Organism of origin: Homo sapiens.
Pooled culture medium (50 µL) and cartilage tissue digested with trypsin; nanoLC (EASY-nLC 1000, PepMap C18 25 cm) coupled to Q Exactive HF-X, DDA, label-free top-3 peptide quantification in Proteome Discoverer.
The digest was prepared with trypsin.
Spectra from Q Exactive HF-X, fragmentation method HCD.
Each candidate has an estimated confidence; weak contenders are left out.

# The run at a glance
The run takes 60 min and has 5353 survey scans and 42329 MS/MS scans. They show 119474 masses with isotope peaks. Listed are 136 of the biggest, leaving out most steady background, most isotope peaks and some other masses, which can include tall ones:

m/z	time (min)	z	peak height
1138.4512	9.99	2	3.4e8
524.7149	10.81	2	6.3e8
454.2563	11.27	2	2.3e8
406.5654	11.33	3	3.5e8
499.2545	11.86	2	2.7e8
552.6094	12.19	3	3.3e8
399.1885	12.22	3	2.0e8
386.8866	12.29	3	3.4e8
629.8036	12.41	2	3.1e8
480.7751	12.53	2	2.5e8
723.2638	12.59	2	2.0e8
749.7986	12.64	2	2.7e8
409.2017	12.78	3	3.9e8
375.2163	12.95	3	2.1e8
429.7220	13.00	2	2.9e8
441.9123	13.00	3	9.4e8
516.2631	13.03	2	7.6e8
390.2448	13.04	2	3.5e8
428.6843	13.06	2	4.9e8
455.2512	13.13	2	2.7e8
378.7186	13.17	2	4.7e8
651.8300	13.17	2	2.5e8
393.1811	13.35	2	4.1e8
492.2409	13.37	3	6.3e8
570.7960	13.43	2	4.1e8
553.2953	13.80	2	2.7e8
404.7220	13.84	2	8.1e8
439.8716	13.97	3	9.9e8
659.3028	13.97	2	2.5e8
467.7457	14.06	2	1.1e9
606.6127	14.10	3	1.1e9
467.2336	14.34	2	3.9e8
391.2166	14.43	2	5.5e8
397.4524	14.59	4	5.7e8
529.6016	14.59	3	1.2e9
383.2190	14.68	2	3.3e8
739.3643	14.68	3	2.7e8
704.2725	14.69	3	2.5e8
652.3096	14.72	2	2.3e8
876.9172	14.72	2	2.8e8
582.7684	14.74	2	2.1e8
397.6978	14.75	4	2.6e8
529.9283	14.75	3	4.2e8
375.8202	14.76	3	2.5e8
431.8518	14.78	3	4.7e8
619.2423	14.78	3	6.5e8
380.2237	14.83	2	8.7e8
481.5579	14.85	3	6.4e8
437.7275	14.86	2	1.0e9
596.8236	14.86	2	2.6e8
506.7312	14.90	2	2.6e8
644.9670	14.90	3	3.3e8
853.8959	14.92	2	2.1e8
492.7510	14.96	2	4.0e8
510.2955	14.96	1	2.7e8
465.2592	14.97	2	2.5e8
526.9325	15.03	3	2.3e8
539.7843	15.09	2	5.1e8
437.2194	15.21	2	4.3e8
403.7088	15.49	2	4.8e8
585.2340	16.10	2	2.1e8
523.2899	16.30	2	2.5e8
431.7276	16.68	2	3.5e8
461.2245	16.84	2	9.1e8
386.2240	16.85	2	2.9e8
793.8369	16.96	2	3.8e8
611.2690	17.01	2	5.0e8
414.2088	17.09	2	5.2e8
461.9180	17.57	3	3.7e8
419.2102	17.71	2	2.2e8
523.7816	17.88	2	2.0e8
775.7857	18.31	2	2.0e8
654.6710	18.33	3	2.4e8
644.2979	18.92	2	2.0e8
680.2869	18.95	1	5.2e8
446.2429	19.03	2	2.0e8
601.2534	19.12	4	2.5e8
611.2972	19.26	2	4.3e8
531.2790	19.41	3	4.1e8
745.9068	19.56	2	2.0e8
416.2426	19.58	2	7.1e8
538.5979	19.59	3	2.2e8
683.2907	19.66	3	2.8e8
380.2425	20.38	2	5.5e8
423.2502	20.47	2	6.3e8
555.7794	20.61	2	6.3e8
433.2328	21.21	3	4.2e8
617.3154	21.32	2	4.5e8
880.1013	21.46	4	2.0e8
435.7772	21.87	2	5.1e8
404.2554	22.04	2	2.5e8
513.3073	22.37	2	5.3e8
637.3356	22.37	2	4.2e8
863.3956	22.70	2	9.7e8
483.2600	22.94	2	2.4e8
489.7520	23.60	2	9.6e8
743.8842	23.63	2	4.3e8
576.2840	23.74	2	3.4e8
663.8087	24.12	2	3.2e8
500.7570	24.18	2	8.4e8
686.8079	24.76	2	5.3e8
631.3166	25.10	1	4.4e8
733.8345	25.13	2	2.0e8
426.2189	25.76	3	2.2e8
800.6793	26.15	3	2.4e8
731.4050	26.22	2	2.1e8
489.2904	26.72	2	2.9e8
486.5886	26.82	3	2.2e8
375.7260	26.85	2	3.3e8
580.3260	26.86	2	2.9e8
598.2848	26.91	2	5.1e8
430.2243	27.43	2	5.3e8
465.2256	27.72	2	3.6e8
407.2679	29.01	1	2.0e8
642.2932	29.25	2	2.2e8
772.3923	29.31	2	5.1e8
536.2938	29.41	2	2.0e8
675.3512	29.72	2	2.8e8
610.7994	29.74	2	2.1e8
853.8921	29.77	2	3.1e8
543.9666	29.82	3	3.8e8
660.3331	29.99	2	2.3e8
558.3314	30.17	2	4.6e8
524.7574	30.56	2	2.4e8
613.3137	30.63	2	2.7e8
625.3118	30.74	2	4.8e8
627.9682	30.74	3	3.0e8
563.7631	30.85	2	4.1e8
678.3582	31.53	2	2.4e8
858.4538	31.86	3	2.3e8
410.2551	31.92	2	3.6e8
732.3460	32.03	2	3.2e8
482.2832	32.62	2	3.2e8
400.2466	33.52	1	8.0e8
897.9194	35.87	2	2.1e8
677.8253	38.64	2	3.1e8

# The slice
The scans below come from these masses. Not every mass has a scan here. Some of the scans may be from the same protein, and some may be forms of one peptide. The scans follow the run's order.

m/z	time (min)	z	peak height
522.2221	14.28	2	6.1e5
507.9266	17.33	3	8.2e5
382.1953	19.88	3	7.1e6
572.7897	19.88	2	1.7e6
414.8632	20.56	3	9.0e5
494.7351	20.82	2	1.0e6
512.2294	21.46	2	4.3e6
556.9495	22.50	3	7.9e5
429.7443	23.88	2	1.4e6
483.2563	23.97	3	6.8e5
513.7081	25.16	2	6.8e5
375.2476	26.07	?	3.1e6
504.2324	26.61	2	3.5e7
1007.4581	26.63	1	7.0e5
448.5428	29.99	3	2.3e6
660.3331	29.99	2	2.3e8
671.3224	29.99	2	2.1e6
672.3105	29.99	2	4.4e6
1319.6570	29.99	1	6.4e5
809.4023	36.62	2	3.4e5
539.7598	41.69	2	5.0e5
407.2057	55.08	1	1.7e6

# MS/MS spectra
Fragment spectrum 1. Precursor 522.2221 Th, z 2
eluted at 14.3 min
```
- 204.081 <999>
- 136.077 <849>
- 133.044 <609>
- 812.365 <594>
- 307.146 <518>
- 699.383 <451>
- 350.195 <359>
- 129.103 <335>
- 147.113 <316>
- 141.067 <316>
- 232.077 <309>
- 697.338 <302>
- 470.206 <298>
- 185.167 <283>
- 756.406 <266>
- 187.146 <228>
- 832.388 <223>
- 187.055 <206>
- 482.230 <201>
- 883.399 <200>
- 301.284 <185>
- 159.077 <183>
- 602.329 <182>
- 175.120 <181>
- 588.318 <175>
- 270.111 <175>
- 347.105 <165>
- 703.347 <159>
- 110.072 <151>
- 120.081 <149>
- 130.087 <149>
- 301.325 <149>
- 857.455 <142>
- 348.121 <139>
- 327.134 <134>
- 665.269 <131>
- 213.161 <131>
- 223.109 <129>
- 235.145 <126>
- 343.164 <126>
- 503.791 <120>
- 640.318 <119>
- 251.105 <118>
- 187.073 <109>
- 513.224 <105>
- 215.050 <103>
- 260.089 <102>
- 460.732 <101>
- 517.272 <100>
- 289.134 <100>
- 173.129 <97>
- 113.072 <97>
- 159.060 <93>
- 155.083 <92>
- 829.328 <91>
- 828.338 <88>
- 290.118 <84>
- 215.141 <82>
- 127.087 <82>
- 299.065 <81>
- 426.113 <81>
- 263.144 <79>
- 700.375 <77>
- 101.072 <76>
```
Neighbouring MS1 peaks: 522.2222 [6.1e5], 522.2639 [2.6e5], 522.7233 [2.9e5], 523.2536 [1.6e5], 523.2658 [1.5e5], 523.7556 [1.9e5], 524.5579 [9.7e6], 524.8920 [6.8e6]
Assigned peaks:
- a2, 204.081
- immonium Y, 136.077
- a1, 133.044
- y7, 812.365
- y2, 307.146
- y1-H2O, 129.103
- y1, 147.113
- b2, 232.077
- y6, 697.338
- y3, 470.206
- y8, 883.399
- int. AD-CO, 159.077
- b3, 347.105
- y1-NH3, 130.087
- int. DGGL, 343.164
- y5, 640.318
- int. AD, 187.073
- p-H2O++, 513.224
- y2-H2O, 289.134
- y2-NH3, 290.118
Possible sequences:
* C(+57.02)ADGGLYC(+57.02)K (confidence 0.99)

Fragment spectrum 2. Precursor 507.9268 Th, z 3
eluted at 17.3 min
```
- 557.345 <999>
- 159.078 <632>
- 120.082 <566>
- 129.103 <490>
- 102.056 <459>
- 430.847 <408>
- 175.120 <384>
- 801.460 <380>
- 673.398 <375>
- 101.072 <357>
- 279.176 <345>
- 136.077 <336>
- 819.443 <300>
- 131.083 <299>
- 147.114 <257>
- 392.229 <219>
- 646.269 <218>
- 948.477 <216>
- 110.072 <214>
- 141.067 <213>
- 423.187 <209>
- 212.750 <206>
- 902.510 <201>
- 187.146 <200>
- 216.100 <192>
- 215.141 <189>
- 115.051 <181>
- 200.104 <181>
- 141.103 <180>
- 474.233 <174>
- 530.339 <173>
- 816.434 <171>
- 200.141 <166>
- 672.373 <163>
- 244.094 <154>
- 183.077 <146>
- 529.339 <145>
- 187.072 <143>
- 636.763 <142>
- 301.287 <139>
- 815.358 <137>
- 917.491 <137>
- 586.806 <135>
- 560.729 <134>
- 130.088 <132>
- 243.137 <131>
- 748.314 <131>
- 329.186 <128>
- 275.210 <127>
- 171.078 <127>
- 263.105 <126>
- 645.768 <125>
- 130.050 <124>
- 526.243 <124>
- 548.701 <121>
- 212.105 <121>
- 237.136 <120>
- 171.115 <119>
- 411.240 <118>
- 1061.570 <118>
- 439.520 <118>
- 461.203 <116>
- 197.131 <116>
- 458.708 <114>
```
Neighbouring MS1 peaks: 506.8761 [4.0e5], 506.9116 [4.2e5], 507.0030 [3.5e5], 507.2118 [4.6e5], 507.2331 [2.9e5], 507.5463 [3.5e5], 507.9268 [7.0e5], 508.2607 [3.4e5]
Assigned peaks:
- y5, 557.345
- b2, 159.078
- immonium F, 120.082
- y1-H2O, 129.103
- immonium E, 102.056
- immonium Q, 101.072
- y5++, 279.176
- y7, 819.443
- a2, 131.083
- y1, 147.114
- y8, 948.477
- b2-H2O, 141.067
- y6, 672.373
- y10-NH3++, 586.806
- y1-NH3, 130.088
- int. SQL, 329.186
- y2, 275.210
- int. PNAK, 411.240
- y9, 1061.570
- b5, 461.203
Possible sequences:
* TGSSQLEFDPNAKK (confidence 0.99)

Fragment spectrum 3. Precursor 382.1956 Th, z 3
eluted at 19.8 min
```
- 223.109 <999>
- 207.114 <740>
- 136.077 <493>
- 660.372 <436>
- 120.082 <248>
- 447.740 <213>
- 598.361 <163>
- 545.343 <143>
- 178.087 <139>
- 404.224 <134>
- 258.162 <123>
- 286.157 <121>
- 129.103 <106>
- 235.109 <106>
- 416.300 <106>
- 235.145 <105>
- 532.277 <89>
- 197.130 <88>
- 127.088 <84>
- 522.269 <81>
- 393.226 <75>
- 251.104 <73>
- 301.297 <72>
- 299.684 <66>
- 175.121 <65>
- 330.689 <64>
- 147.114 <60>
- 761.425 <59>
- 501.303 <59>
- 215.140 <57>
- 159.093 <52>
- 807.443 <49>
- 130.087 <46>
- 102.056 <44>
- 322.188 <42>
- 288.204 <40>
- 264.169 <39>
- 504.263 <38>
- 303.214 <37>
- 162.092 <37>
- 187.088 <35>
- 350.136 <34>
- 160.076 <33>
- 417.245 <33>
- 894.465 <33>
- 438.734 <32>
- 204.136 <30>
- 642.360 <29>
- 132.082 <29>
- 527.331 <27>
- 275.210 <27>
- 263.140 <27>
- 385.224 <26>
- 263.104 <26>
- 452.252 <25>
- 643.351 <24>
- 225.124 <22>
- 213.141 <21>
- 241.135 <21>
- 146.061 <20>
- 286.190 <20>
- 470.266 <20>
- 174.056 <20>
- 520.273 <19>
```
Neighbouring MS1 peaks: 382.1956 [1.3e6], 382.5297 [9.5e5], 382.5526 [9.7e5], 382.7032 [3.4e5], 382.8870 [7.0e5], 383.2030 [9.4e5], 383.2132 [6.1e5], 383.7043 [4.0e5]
Assigned peaks:
- a2, 223.109
- int. SF-CO, 207.114
- immonium Y, 136.077
- y5, 660.372
- immonium F, 120.082
- y7++, 447.740
- y4, 545.343
- y6++, 404.224
- y1-H2O, 129.103
- int. SF, 235.109
- y3, 416.300
- b2, 251.104
- y5++, 330.689
- y1, 147.114
- y6, 807.443
- y1-NH3, 130.087
- immonium E, 102.056
- y4-H2O++, 264.169
- y2, 303.214
- int. SFD, 350.136
- y7, 894.465
- y7-H2O++, 438.734
- y5-H2O, 642.360
- y4-H2O, 527.331
- int. FD, 263.104
- y5-NH3, 643.351
- y2-NH3, 286.190
- y8-H2O++, 520.273
Possible sequences:
* SYSFDEIRK (confidence 0.99)
Probably mixed in: VWVYPPEKK [z=3] - y2 275.210, b2 286.157, b3 385.224, y4 501.303, y5 598.361, y6 761.425

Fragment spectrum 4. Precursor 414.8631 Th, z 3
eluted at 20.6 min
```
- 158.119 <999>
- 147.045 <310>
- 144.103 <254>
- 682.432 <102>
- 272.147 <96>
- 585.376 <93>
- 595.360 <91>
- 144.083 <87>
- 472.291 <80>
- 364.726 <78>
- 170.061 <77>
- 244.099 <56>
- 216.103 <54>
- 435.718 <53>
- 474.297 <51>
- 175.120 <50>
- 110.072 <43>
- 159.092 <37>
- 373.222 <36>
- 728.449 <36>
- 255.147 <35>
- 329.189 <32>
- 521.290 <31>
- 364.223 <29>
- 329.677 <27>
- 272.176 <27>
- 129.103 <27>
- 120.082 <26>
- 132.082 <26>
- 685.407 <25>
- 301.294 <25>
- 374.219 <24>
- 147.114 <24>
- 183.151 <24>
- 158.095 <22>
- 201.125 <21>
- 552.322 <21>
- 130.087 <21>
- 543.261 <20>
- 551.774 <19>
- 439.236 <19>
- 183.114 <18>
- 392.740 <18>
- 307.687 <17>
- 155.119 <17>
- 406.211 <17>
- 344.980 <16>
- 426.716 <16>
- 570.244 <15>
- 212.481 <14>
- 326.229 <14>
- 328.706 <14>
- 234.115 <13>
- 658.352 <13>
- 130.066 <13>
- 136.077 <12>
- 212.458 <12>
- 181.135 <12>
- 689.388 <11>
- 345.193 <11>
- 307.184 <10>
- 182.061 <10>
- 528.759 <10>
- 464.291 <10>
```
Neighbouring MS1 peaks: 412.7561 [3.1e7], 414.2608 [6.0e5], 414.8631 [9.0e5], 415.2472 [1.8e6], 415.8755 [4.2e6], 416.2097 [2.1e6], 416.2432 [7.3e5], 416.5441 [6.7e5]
Assigned peaks:
- y7++, 435.718
- y1, 175.120
- immonium H, 110.072
- immonium W, 159.092
- y4, 521.290
- y5++, 329.677
- immonium F, 120.082
- y3, 374.219
- y1-NH3, 158.095
- y7-H2O++, 426.716
- y5, 658.352
- y9++, 528.759
Possible sequences:
* WADPDHFAQR (confidence 0.90)

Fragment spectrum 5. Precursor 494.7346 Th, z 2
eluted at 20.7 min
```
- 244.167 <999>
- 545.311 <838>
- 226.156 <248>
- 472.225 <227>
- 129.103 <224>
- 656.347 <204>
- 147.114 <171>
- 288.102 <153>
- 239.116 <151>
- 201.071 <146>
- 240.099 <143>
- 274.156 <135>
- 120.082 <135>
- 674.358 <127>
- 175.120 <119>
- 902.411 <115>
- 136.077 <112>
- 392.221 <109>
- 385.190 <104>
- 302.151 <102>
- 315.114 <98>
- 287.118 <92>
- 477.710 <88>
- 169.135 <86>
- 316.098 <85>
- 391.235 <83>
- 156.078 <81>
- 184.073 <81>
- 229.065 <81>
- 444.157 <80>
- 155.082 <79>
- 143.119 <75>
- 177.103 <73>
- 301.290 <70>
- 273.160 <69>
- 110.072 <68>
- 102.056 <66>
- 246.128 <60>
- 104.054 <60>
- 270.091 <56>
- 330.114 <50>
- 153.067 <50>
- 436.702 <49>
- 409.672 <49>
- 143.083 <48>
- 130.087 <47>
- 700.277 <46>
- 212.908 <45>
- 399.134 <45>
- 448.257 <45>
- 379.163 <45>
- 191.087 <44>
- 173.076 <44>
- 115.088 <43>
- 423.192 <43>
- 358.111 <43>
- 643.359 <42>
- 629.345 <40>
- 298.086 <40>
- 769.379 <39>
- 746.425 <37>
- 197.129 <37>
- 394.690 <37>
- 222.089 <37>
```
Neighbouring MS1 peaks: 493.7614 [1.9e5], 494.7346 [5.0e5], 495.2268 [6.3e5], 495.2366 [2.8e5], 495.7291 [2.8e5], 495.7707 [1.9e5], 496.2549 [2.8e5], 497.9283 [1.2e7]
Assigned peaks:
- y2, 244.167
- y5, 545.311
- y2-H2O, 226.156
- y1-H2O, 129.103
- y6-H2O, 656.347
- y1, 147.114
- int. S(-18.01)M, 201.071
- immonium F, 120.082
- y6, 674.358
- int. PGF, 302.151
- b3, 315.114
- a3, 287.118
- y3, 391.235
- a2, 156.078
- b2, 184.073
- b4, 444.157
- int. PG, 155.082
- y5++, 273.160
- immonium E, 102.056
- immonium M, 104.054
- int. S(-18.01)ME, 330.114
- y1-NH3, 130.087
- y4, 448.257
- int. S(-18.01)M-CO, 173.076
- b3-NH3, 298.086
- y7-NH3++, 394.690
Possible sequences:
* NS(-18.01)MEPGFPK (confidence 0.75)
* NSME(-18.01)PGFPK (confidence 0.10)
* other (confidence 0.15)
Localization is not certain.

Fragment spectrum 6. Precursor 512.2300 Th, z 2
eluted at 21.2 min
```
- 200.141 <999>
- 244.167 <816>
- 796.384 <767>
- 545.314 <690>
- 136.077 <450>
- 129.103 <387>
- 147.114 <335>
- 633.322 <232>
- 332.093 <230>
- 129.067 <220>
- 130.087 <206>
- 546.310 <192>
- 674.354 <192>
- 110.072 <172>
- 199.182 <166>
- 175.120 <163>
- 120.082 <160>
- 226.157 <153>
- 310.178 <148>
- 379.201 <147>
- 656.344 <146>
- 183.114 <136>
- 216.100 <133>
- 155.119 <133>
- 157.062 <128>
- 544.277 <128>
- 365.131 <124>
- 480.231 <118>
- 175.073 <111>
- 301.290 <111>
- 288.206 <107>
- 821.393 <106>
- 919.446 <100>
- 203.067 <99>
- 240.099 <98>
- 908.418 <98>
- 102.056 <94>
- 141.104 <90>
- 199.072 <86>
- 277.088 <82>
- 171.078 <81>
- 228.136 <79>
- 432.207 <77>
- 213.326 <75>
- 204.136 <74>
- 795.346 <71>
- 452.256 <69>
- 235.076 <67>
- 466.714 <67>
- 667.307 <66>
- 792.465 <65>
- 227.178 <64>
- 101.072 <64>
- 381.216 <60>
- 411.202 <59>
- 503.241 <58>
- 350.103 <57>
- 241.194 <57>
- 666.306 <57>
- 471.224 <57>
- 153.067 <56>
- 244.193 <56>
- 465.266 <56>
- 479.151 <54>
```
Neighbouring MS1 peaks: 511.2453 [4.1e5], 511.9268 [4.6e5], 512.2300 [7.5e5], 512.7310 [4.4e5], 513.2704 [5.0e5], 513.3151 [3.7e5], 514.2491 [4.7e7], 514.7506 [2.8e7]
Assigned peaks:
- y2, 244.167
- y5, 545.314
- y1-H2O, 129.103
- y1, 147.114
- b3-H2O, 332.093
- y1-NH3, 130.087
- y6, 674.354
- immonium F, 120.082
- y2-H2O, 226.157
- y7-CH4SO++, 379.201
- y6-H2O, 656.344
- p-CH4SO++, 480.231
- a2, 175.073
- y7, 821.393
- b2, 203.067
- y8, 908.418
- immonium E, 102.056
- y7++, 411.202
- b3, 350.103
- b4, 479.151
Possible sequences:
* N(+0.98)SM(+15.99)EPGFPK (confidence 0.99)

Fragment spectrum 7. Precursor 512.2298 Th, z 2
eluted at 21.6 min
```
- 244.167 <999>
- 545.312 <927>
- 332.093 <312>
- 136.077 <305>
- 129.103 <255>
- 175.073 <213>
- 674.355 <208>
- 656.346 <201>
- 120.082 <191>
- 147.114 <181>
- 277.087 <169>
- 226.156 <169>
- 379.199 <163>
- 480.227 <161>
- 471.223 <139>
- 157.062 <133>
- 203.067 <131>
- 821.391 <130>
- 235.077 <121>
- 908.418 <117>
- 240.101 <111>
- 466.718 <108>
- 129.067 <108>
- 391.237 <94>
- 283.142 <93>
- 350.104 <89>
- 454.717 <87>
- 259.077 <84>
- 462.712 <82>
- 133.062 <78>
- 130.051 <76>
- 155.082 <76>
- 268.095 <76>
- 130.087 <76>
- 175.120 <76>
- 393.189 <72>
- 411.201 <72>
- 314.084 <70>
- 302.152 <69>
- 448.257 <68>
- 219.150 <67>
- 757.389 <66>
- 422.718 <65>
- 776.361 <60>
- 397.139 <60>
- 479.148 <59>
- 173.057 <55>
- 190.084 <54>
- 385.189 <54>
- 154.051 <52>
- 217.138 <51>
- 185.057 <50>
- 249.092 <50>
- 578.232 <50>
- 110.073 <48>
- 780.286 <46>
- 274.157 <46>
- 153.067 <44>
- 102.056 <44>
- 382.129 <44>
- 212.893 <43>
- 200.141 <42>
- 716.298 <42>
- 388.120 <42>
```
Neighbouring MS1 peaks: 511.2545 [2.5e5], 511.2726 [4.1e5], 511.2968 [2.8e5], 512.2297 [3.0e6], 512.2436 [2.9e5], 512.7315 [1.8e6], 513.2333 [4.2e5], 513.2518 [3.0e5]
The same precursor as scan 6 and at about the same time. Recurring here: scan 6's b4, y1, y2, y5, y6, y7, y7++ and y8.
Assigned peaks:
- y2, 244.167
- y5, 545.312
- b3-H2O, 332.093
- y1-H2O, 129.103
- a2, 175.073
- y6, 674.355
- y6-H2O, 656.346
- immonium F, 120.082
- y1, 147.114
- int. M(+15.99)E, 277.087
- y2-H2O, 226.156
- y7-CH4SO++, 379.199
- p-CH4SO++, 480.227
- b2, 203.067
- y7, 821.391
- int. SM(+15.99), 235.077
- y8, 908.418
- y3, 391.237
- b3, 350.104
- y8++, 454.717
- int. M(+15.99)E-H2O, 259.077
- int. PG, 155.082
- y1-NH3, 130.087
- y7++, 411.201
- int. PGF, 302.152
- y4, 448.257
- y7-CH4SO, 757.389
- y8-CH4SO++, 422.718
- b4, 479.148
- b2-H2O, 185.057
- int. M(+15.99)E-CO, 249.092
- b7, 780.286
- immonium E, 102.056
- b7-CH4SO, 716.298
Possible sequences:
* N(+0.98)SM(+15.99)EPGFPK (confidence 0.99)

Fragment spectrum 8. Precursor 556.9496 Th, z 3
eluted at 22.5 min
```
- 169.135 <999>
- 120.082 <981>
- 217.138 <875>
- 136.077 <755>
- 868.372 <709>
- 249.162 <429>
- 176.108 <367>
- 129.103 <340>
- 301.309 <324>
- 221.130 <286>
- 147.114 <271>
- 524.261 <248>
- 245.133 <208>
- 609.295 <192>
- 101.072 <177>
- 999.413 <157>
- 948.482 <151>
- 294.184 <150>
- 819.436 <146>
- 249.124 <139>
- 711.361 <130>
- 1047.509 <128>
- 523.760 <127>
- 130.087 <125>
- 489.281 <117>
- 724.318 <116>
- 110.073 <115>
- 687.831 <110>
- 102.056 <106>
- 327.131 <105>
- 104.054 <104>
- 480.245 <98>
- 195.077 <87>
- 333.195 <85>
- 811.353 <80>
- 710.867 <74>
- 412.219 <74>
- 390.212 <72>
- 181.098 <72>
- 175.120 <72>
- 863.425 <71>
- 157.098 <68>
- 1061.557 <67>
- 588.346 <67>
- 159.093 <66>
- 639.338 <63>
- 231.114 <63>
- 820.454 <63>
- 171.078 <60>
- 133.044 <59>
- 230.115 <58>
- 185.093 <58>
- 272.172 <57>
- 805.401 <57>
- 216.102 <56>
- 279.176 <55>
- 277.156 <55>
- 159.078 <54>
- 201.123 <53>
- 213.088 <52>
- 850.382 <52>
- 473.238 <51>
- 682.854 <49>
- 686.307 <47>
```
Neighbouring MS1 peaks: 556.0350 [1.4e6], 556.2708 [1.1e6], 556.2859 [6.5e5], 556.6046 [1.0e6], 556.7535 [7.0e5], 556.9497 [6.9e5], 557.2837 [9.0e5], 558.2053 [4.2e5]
Against scan 2, this peptide measures about 147.07 Da heavier. The peaks in common include scan 2's y1, y5++, y7, y8 and y9.
Assigned peaks:
- immonium F, 120.082
- y1-H2O, 129.103
- a2, 221.130
- y1, 147.114
- immonium Q, 101.072
- y8, 948.482
- y7, 819.436
- b2, 249.124
- y1-NH3, 130.087
- immonium E, 102.056
- int. DPN, 327.131
- y13++, 710.867
- y9, 1061.557
- b2-H2O, 231.114
- y5++, 279.176
- b8, 850.382
Possible sequences:
* FTGSSQLEFDPNAKK (confidence 0.90)

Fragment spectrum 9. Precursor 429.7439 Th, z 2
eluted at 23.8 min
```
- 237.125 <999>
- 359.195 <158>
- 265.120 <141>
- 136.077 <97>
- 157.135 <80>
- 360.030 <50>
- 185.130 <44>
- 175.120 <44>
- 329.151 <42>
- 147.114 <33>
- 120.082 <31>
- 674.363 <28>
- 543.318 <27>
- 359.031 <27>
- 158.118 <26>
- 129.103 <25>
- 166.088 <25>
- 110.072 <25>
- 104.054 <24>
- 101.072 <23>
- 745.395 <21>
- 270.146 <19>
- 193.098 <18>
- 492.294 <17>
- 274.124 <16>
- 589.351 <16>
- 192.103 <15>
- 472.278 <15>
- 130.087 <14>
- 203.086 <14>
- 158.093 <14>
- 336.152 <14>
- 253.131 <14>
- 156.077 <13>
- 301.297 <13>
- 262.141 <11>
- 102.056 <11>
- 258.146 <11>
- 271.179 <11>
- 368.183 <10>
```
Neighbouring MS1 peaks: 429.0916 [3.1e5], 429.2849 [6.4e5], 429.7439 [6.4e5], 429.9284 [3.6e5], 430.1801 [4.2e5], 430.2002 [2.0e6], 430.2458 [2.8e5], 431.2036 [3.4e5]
Assigned peaks:
- y3, 359.195
- a2, 157.135
- b2, 185.130
- y1, 147.114
- y6, 674.363
- y5, 543.318
- y1-H2O, 129.103
- immonium M, 104.054
- y7, 745.395
- int. AMA, 274.124
- y4, 472.278
- y1-NH3, 130.087
- y2, 262.141
Possible sequences:
* LAMAIPDK (confidence 0.99)

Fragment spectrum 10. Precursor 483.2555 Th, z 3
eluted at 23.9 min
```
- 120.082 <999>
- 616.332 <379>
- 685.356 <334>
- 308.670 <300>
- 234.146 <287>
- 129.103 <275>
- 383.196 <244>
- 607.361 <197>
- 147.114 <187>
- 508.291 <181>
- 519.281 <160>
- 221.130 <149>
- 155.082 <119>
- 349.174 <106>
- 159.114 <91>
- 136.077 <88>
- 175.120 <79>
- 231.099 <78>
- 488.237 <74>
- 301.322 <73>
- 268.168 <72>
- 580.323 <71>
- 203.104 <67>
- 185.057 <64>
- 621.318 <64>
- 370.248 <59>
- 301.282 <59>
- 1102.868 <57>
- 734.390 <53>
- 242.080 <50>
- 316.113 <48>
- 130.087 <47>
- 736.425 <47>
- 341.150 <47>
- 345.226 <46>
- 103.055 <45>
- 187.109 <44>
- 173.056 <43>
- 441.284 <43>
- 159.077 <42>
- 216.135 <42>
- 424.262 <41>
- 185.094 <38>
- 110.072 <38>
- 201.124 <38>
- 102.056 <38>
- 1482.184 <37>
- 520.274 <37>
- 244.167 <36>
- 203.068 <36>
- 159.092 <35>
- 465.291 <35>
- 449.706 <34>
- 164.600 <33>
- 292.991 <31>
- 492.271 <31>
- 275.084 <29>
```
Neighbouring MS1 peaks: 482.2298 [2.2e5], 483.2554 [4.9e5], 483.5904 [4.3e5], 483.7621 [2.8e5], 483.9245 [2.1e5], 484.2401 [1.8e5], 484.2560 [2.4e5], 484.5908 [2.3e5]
Assigned peaks:
- immonium F, 120.082
- y6, 616.332
- b6, 685.356
- y6++, 308.670
- y2, 234.146
- y1-H2O, 129.103
- int. PGID, 383.196
- y1, 147.114
- y5, 519.281
- int. PG, 155.082
- y3, 349.174
- int. PGI, 268.168
- int. DS-H2O, 185.057
- b3, 370.248
- int. AED, 316.113
- y1-NH3, 130.087
- b4, 441.284
- y2-H2O, 216.135
- b4-NH3, 424.262
- immonium E, 102.056
- int. DS, 203.068
Possible sequences:
* KQIAEDFPGIDSK (confidence 0.99)

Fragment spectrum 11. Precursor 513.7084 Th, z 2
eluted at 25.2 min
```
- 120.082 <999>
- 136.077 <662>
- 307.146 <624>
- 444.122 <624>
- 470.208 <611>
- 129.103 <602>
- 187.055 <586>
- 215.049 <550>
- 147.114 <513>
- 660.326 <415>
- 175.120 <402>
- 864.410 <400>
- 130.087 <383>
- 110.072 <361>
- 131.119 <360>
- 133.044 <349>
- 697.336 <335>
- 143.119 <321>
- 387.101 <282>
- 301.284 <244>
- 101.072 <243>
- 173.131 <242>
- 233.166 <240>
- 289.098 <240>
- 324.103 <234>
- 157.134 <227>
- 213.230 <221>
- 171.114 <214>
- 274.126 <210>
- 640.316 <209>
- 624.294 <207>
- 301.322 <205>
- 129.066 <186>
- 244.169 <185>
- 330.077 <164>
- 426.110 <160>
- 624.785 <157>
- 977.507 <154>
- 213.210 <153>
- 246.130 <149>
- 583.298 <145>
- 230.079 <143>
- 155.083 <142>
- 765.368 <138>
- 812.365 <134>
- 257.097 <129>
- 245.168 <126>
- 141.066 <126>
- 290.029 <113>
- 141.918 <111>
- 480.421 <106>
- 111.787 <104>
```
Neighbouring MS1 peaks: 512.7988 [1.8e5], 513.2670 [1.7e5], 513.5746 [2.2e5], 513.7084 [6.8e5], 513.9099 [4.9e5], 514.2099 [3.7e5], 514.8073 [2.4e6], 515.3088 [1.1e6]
Compared with scan 1, the neutral mass is about 17.03 Da lighter. Recurring here: scan 1's y1, y2, y3, y5, y6 and y7. Moved by the same mass: scan 1's b2 to 215.049, b3 to 330.077.
Assigned peaks:
- immonium Y, 136.077
- y2, 307.146
- b5, 444.122
- y3, 470.208
- y1-H2O, 129.103
- a2, 187.055
- b2, 215.049
- y1, 147.114
- y1-NH3, 130.087
- immonium C(cam), 133.044
- y6, 697.336
- b4, 387.101
- y5, 640.316
- b3, 330.077
- b5-H2O, 426.110
- y4, 583.298
- int. DGG, 230.079
- y7, 812.365
Possible sequences:
* C(+39.99)ADGGLYC(+57.02)K (confidence 0.75)
* other (confidence 0.25)

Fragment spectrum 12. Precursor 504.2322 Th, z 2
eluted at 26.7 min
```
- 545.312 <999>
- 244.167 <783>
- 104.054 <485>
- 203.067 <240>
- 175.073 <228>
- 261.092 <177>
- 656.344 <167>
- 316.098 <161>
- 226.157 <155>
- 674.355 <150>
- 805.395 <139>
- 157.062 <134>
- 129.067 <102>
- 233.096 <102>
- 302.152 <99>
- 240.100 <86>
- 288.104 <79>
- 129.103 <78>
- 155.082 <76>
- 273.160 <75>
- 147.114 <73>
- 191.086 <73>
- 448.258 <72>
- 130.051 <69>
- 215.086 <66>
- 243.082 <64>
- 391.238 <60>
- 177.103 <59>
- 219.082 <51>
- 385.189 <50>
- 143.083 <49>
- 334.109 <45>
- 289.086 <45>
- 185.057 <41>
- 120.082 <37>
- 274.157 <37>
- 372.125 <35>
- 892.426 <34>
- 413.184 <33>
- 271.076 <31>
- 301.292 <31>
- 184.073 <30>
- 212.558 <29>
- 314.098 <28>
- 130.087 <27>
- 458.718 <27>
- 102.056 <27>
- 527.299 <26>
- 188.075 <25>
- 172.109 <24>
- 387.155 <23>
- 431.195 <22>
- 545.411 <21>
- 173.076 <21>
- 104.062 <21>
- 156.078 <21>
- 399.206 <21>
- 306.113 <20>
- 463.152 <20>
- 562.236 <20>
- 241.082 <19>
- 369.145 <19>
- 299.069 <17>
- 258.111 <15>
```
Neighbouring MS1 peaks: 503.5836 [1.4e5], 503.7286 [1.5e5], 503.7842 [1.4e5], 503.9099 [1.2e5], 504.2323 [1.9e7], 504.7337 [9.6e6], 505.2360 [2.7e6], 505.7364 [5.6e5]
Against scan 7, the neutral mass is about 16.00 Da lighter. Recurring here: scan 7's b2, y1, y2, y3, y4, y5 and y6. Shifted by that mass: that scan's b3 to 334.109, b4 to 463.152, y7 to 805.395, y8 to 892.426.
Assigned peaks:
- y5, 545.312
- y2, 244.167
- immonium M, 104.054
- b2, 203.067
- a2, 175.073
- int. ME, 261.092
- y6-H2O, 656.344
- b3-H2O, 316.098
- y2-H2O, 226.157
- y6, 674.355
- y7, 805.395
- int. ME-CO, 233.096
- int. PGF, 302.152
- y1-H2O, 129.103
- int. PG, 155.082
- y5++, 273.160
- y1, 147.114
- int. SM-CO, 191.086
- y4, 448.258
- int. ME-H2O, 243.082
- y3, 391.238
- int. SM, 219.082
- b3, 334.109
- b2-H2O, 185.057
- immonium F, 120.082
- y8, 892.426
- y1-NH3, 130.087
- immonium E, 102.056
- int. EPGF, 431.195
- int. PGFP, 399.206
- a3, 306.113
- b4, 463.152
Possible sequences:
* N(+0.98)SMEPGFPK (confidence 0.99)

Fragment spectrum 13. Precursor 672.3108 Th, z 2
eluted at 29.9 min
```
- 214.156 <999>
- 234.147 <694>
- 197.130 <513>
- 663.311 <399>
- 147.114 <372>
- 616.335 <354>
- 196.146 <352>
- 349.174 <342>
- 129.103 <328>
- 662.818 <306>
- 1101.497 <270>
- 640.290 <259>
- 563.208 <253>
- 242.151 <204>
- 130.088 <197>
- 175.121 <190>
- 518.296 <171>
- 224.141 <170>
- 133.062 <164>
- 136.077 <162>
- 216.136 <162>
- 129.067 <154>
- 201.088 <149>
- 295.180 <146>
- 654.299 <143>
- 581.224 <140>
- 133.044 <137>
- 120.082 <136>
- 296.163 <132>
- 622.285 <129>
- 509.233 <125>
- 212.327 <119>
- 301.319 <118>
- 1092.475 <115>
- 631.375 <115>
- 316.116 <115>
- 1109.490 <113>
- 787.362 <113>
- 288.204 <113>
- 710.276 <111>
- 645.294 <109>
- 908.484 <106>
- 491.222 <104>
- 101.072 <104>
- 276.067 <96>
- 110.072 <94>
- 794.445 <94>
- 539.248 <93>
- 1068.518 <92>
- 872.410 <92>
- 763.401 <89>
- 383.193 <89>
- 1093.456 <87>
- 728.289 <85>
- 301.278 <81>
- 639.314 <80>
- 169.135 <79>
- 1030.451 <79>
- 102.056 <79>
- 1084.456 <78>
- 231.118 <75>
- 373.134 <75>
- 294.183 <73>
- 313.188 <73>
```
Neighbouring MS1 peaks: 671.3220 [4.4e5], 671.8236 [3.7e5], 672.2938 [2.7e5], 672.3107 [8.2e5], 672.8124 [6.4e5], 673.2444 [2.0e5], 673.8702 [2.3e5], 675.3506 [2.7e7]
Against scan 10, this peptide measures about 104.14 Da lighter. Shared peaks include scan 10's y1, y2, y3 and y6. Shifted by that mass: scan 10's b6 to 581.224 (b5 here).
Assigned peaks:
- a2, 214.156
- y2, 234.147
- p-H2O++, 663.311
- y1, 147.114
- y6, 616.335
- y3, 349.174
- y1-H2O, 129.103
- b5-H2O, 563.208
- b2, 242.151
- y1-NH3, 130.088
- b2-H2O, 224.141
- y2-H2O, 216.136
- b3-H2O, 295.180
- b5, 581.224
- immonium F, 120.082
- b3-NH3, 296.163
- b10-H2O, 1092.475
- b6-H2O, 710.276
- a1, 101.072
- y7, 763.401
- int. PGID, 383.193
- b10-NH3, 1093.456
- b6, 728.289
- y10-H2O, 1084.456
- b3, 313.188
Possible sequences:
* QIAEDFPGIDSK plus an aluminium ion in place of three protons (+23.958 Da), site not determined (confidence 0.90)

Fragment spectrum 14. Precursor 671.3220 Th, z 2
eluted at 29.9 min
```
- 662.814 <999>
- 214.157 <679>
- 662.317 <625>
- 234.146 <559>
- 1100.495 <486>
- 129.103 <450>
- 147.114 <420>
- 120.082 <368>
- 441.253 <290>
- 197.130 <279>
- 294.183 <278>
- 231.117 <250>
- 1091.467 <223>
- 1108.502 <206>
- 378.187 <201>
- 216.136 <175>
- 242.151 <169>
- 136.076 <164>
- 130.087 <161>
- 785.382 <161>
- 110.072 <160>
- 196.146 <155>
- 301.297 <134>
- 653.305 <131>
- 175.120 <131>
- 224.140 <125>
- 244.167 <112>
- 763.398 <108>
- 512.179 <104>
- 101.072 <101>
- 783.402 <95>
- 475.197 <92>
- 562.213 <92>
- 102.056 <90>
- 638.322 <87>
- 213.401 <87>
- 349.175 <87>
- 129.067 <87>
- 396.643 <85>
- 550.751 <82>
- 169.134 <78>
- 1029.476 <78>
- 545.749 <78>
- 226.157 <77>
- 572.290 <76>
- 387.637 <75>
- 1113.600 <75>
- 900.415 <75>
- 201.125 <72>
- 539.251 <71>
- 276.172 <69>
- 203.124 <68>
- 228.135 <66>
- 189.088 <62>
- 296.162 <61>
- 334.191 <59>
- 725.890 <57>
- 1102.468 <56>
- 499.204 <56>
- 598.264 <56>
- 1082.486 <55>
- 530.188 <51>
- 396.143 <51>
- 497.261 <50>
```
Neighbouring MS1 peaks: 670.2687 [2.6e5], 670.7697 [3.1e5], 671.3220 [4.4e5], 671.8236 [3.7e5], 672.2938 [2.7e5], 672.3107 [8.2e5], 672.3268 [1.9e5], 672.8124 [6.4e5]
Against scan 13, the neutral mass is about 1.98 Da lighter. Shared peaks include scan 13's b2, y1, y2, y3 and y7.
Assigned peaks:
- p-NH3++, 662.814
- a2, 214.157
- p-H2O++, 662.317
- y2, 234.146
- y10, 1100.495
- y1-H2O, 129.103
- y1, 147.114
- immonium F, 120.082
- b10-NH3, 1091.467
- b10, 1108.502
- y2-H2O, 216.136
- b2, 242.151
- y1-NH3, 130.087
- b2-H2O, 224.140
- y7, 763.398
- a1, 101.072
- b5-NH3, 562.213
- immonium E, 102.056
- y3, 349.175
- y10++, 550.751
- y8, 900.415
- b3-NH3, 296.162
- y10-H2O, 1082.486
Possible sequences:
* QIAEDFPGIDSK plus a sodium ion in place of a proton (+21.982 Da), site not determined (confidence 0.90)

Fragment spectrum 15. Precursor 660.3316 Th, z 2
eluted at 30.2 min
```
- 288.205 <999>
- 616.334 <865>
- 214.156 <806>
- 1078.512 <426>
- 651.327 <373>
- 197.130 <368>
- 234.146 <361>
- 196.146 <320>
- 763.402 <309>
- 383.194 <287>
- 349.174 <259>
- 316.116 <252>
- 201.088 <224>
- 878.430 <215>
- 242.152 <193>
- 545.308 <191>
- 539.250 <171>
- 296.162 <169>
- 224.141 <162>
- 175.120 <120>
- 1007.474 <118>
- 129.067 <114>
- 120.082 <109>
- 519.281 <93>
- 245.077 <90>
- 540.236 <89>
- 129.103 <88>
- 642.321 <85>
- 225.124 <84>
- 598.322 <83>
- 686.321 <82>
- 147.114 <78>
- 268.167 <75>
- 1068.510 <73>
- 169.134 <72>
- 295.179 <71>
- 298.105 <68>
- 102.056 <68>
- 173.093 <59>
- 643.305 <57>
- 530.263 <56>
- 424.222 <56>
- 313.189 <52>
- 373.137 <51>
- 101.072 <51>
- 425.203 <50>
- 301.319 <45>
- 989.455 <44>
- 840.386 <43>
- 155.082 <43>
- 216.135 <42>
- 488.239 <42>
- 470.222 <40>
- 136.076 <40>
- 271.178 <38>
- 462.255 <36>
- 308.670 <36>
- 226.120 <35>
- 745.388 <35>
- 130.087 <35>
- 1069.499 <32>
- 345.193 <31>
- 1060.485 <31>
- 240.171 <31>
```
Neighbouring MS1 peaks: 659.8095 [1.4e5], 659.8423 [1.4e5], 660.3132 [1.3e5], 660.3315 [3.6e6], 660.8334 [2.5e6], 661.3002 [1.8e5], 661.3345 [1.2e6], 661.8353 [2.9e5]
Compared with scan 14, the neutral mass is about 21.98 Da lighter. The peaks in common include that scan's b2, y1, y2, y3 and y7. Moved by the same mass: that scan's y8 to 878.430, y10 to 1078.512.
Assigned peaks:
- y6, 616.334
- a2, 214.156
- y10, 1078.512
- p-H2O++, 651.327
- y2, 234.146
- y7, 763.402
- int. PGID, 383.194
- y3, 349.174
- int. AED, 316.116
- int. AE, 201.088
- y8, 878.430
- b2, 242.152
- b5-H2O, 539.250
- b3-NH3, 296.162
- b2-H2O, 224.141
- y9, 1007.474
- immonium F, 120.082
- y5, 519.281
- int. ED, 245.077
- b5-NH3, 540.236
- y1-H2O, 129.103
- b2-NH3, 225.124
- y6-H2O, 598.322
- b6-H2O, 686.321
- y1, 147.114
- int. PGI, 268.167
- b10-H2O, 1068.510
- b3-H2O, 295.179
- int. AED-H2O, 298.105
- immonium E, 102.056
- int. AE-CO, 173.093
- b4-H2O, 424.222
- b3, 313.189
- a1, 101.072
- b4-NH3, 425.203
- y9-H2O, 989.455
- b8-H2O, 840.386
- int. PG, 155.082
- y2-H2O, 216.135
- y4, 462.255
- y6++, 308.670
- y7-H2O, 745.388
- y1-NH3, 130.087
- b10-NH3, 1069.499
Possible sequences:
* QIAEDFPGIDSK (confidence 0.99)

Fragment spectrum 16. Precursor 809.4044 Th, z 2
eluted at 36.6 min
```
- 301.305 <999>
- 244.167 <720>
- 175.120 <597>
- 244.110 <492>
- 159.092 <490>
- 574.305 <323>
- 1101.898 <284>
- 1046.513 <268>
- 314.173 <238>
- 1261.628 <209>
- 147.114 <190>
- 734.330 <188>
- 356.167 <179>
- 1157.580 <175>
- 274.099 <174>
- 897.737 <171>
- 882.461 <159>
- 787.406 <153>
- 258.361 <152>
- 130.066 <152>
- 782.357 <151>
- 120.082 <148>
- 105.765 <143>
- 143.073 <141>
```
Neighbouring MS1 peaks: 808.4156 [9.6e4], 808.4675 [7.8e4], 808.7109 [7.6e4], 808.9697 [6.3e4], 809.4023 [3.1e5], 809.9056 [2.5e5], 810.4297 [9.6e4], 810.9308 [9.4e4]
Assigned peaks:
- y2, 244.167
- b2, 244.110
- immonium W, 159.092
- y5, 574.305
- y9, 1046.513
- y1, 147.114
Possible sequences:
* WGLGGTC(+57.02)VNVGC(+57.02)IPK (confidence 0.90)

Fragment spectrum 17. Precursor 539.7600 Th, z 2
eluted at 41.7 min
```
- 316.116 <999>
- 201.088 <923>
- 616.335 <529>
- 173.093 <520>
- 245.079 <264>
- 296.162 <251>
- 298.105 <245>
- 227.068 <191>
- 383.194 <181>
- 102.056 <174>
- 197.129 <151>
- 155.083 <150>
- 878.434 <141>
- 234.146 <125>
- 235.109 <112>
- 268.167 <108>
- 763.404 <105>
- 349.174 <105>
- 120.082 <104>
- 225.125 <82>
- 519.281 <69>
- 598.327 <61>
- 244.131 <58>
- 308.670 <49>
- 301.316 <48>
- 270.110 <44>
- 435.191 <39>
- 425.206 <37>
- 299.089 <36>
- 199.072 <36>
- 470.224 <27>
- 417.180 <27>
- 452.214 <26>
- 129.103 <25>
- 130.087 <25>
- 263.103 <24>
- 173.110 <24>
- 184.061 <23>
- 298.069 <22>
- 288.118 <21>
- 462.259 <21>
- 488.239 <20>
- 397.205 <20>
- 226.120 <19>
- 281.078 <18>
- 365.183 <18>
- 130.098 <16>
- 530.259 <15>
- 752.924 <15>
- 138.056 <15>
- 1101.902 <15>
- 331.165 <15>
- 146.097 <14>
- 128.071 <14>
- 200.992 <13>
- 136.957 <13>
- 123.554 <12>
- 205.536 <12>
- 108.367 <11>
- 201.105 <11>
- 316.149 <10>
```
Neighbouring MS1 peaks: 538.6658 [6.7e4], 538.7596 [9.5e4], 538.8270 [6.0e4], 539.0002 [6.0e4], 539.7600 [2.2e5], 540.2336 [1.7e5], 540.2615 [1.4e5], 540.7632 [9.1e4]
Against scan 15, this peptide measures about 241.14 Da lighter. Shared peaks include scan 15's y2, y3, y4, y5, y6, y6++, y7 and y8.
Assigned peaks:
- b3, 316.116
- b2, 201.088
- y6, 616.335
- a2, 173.093
- int. ED, 245.079
- b3-H2O, 298.105
- int. ED-H2O, 227.068
- int. PGID, 383.194
- immonium E, 102.056
- int. PG, 155.083
- y8, 878.434
- y2, 234.146
- int. DF-CO, 235.109
- int. PGI, 268.167
- y7, 763.404
- y3, 349.174
- immonium F, 120.082
- y5, 519.281
- y6-H2O, 598.327
- y6++, 308.670
- int. PGIDS, 470.224
- int. DFPG, 417.180
- y1-H2O, 129.103
- y1-NH3, 130.087
- int. DF, 263.103
- a3, 288.118
- y4, 462.259
- y3-H2O, 331.165
Possible sequences:
* AEDFPGIDSK (confidence 0.99)

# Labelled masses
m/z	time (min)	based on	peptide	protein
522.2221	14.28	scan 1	C(+57.02)ADGGLYC(+57.02)K	GBE1
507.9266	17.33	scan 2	TGSSQLEFDPNAKK	MMP3
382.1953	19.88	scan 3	SYSFDEIRK	NAMPT
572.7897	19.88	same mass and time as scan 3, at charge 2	SYSFDEIRK	NAMPT
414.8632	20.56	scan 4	WADPDHFAQR	EXT1
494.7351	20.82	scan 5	NS(-18.01)MEPGFPK (site uncertain)	MMP3
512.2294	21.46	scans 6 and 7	N(+0.98)SM(+15.99)EPGFPK	MMP3
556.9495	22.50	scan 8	FTGSSQLEFDPNAKK	MMP3
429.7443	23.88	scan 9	LAMAIPDK	GBE1
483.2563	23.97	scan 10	KQIAEDFPGIDSK	MMP3
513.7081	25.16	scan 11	C(+39.99)ADGGLYC(+57.02)K (uncertain)	GBE1, if the peptide is right
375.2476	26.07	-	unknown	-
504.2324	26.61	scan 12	N(+0.98)SMEPGFPK	MMP3
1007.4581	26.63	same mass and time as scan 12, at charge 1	N(+0.98)SMEPGFPK	MMP3
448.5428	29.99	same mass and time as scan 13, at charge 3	QIAEDFPGIDSK with an aluminium ion in place of three protons (+23.958 Da); the site is not settled	MMP3
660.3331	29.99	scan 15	QIAEDFPGIDSK	MMP3
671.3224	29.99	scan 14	QIAEDFPGIDSK + a sodium ion in place of a proton (+21.982 Da) (site open)	MMP3
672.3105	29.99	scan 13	QIAEDFPGIDSK and an aluminium ion in place of three protons (+23.958 Da), position not fixed by the fragments	MMP3
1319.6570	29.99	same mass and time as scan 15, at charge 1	QIAEDFPGIDSK	MMP3
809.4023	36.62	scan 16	WGLGGTC(+57.02)VNVGC(+57.02)IPK	TXNRD1 (or a close relative)
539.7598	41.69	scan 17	AEDFPGIDSK	MMP3
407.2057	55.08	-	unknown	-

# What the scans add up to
- Scans 1 and 9: 2 peptides of 1,4-alpha-glucan-branching enzyme (GBE1, Q04446). These scans cover residues 81-89 and 435-442 of its 702 residues. Scan 11 may belong here too.
- Scans 2, 5, 6, 7, 8, 10, 12, 13, 14, 15 and 17: 6 peptides of Stromelysin-1 (MMP3, P08254). These scans cover residues 416-436 and 450-464 of its 477 residues.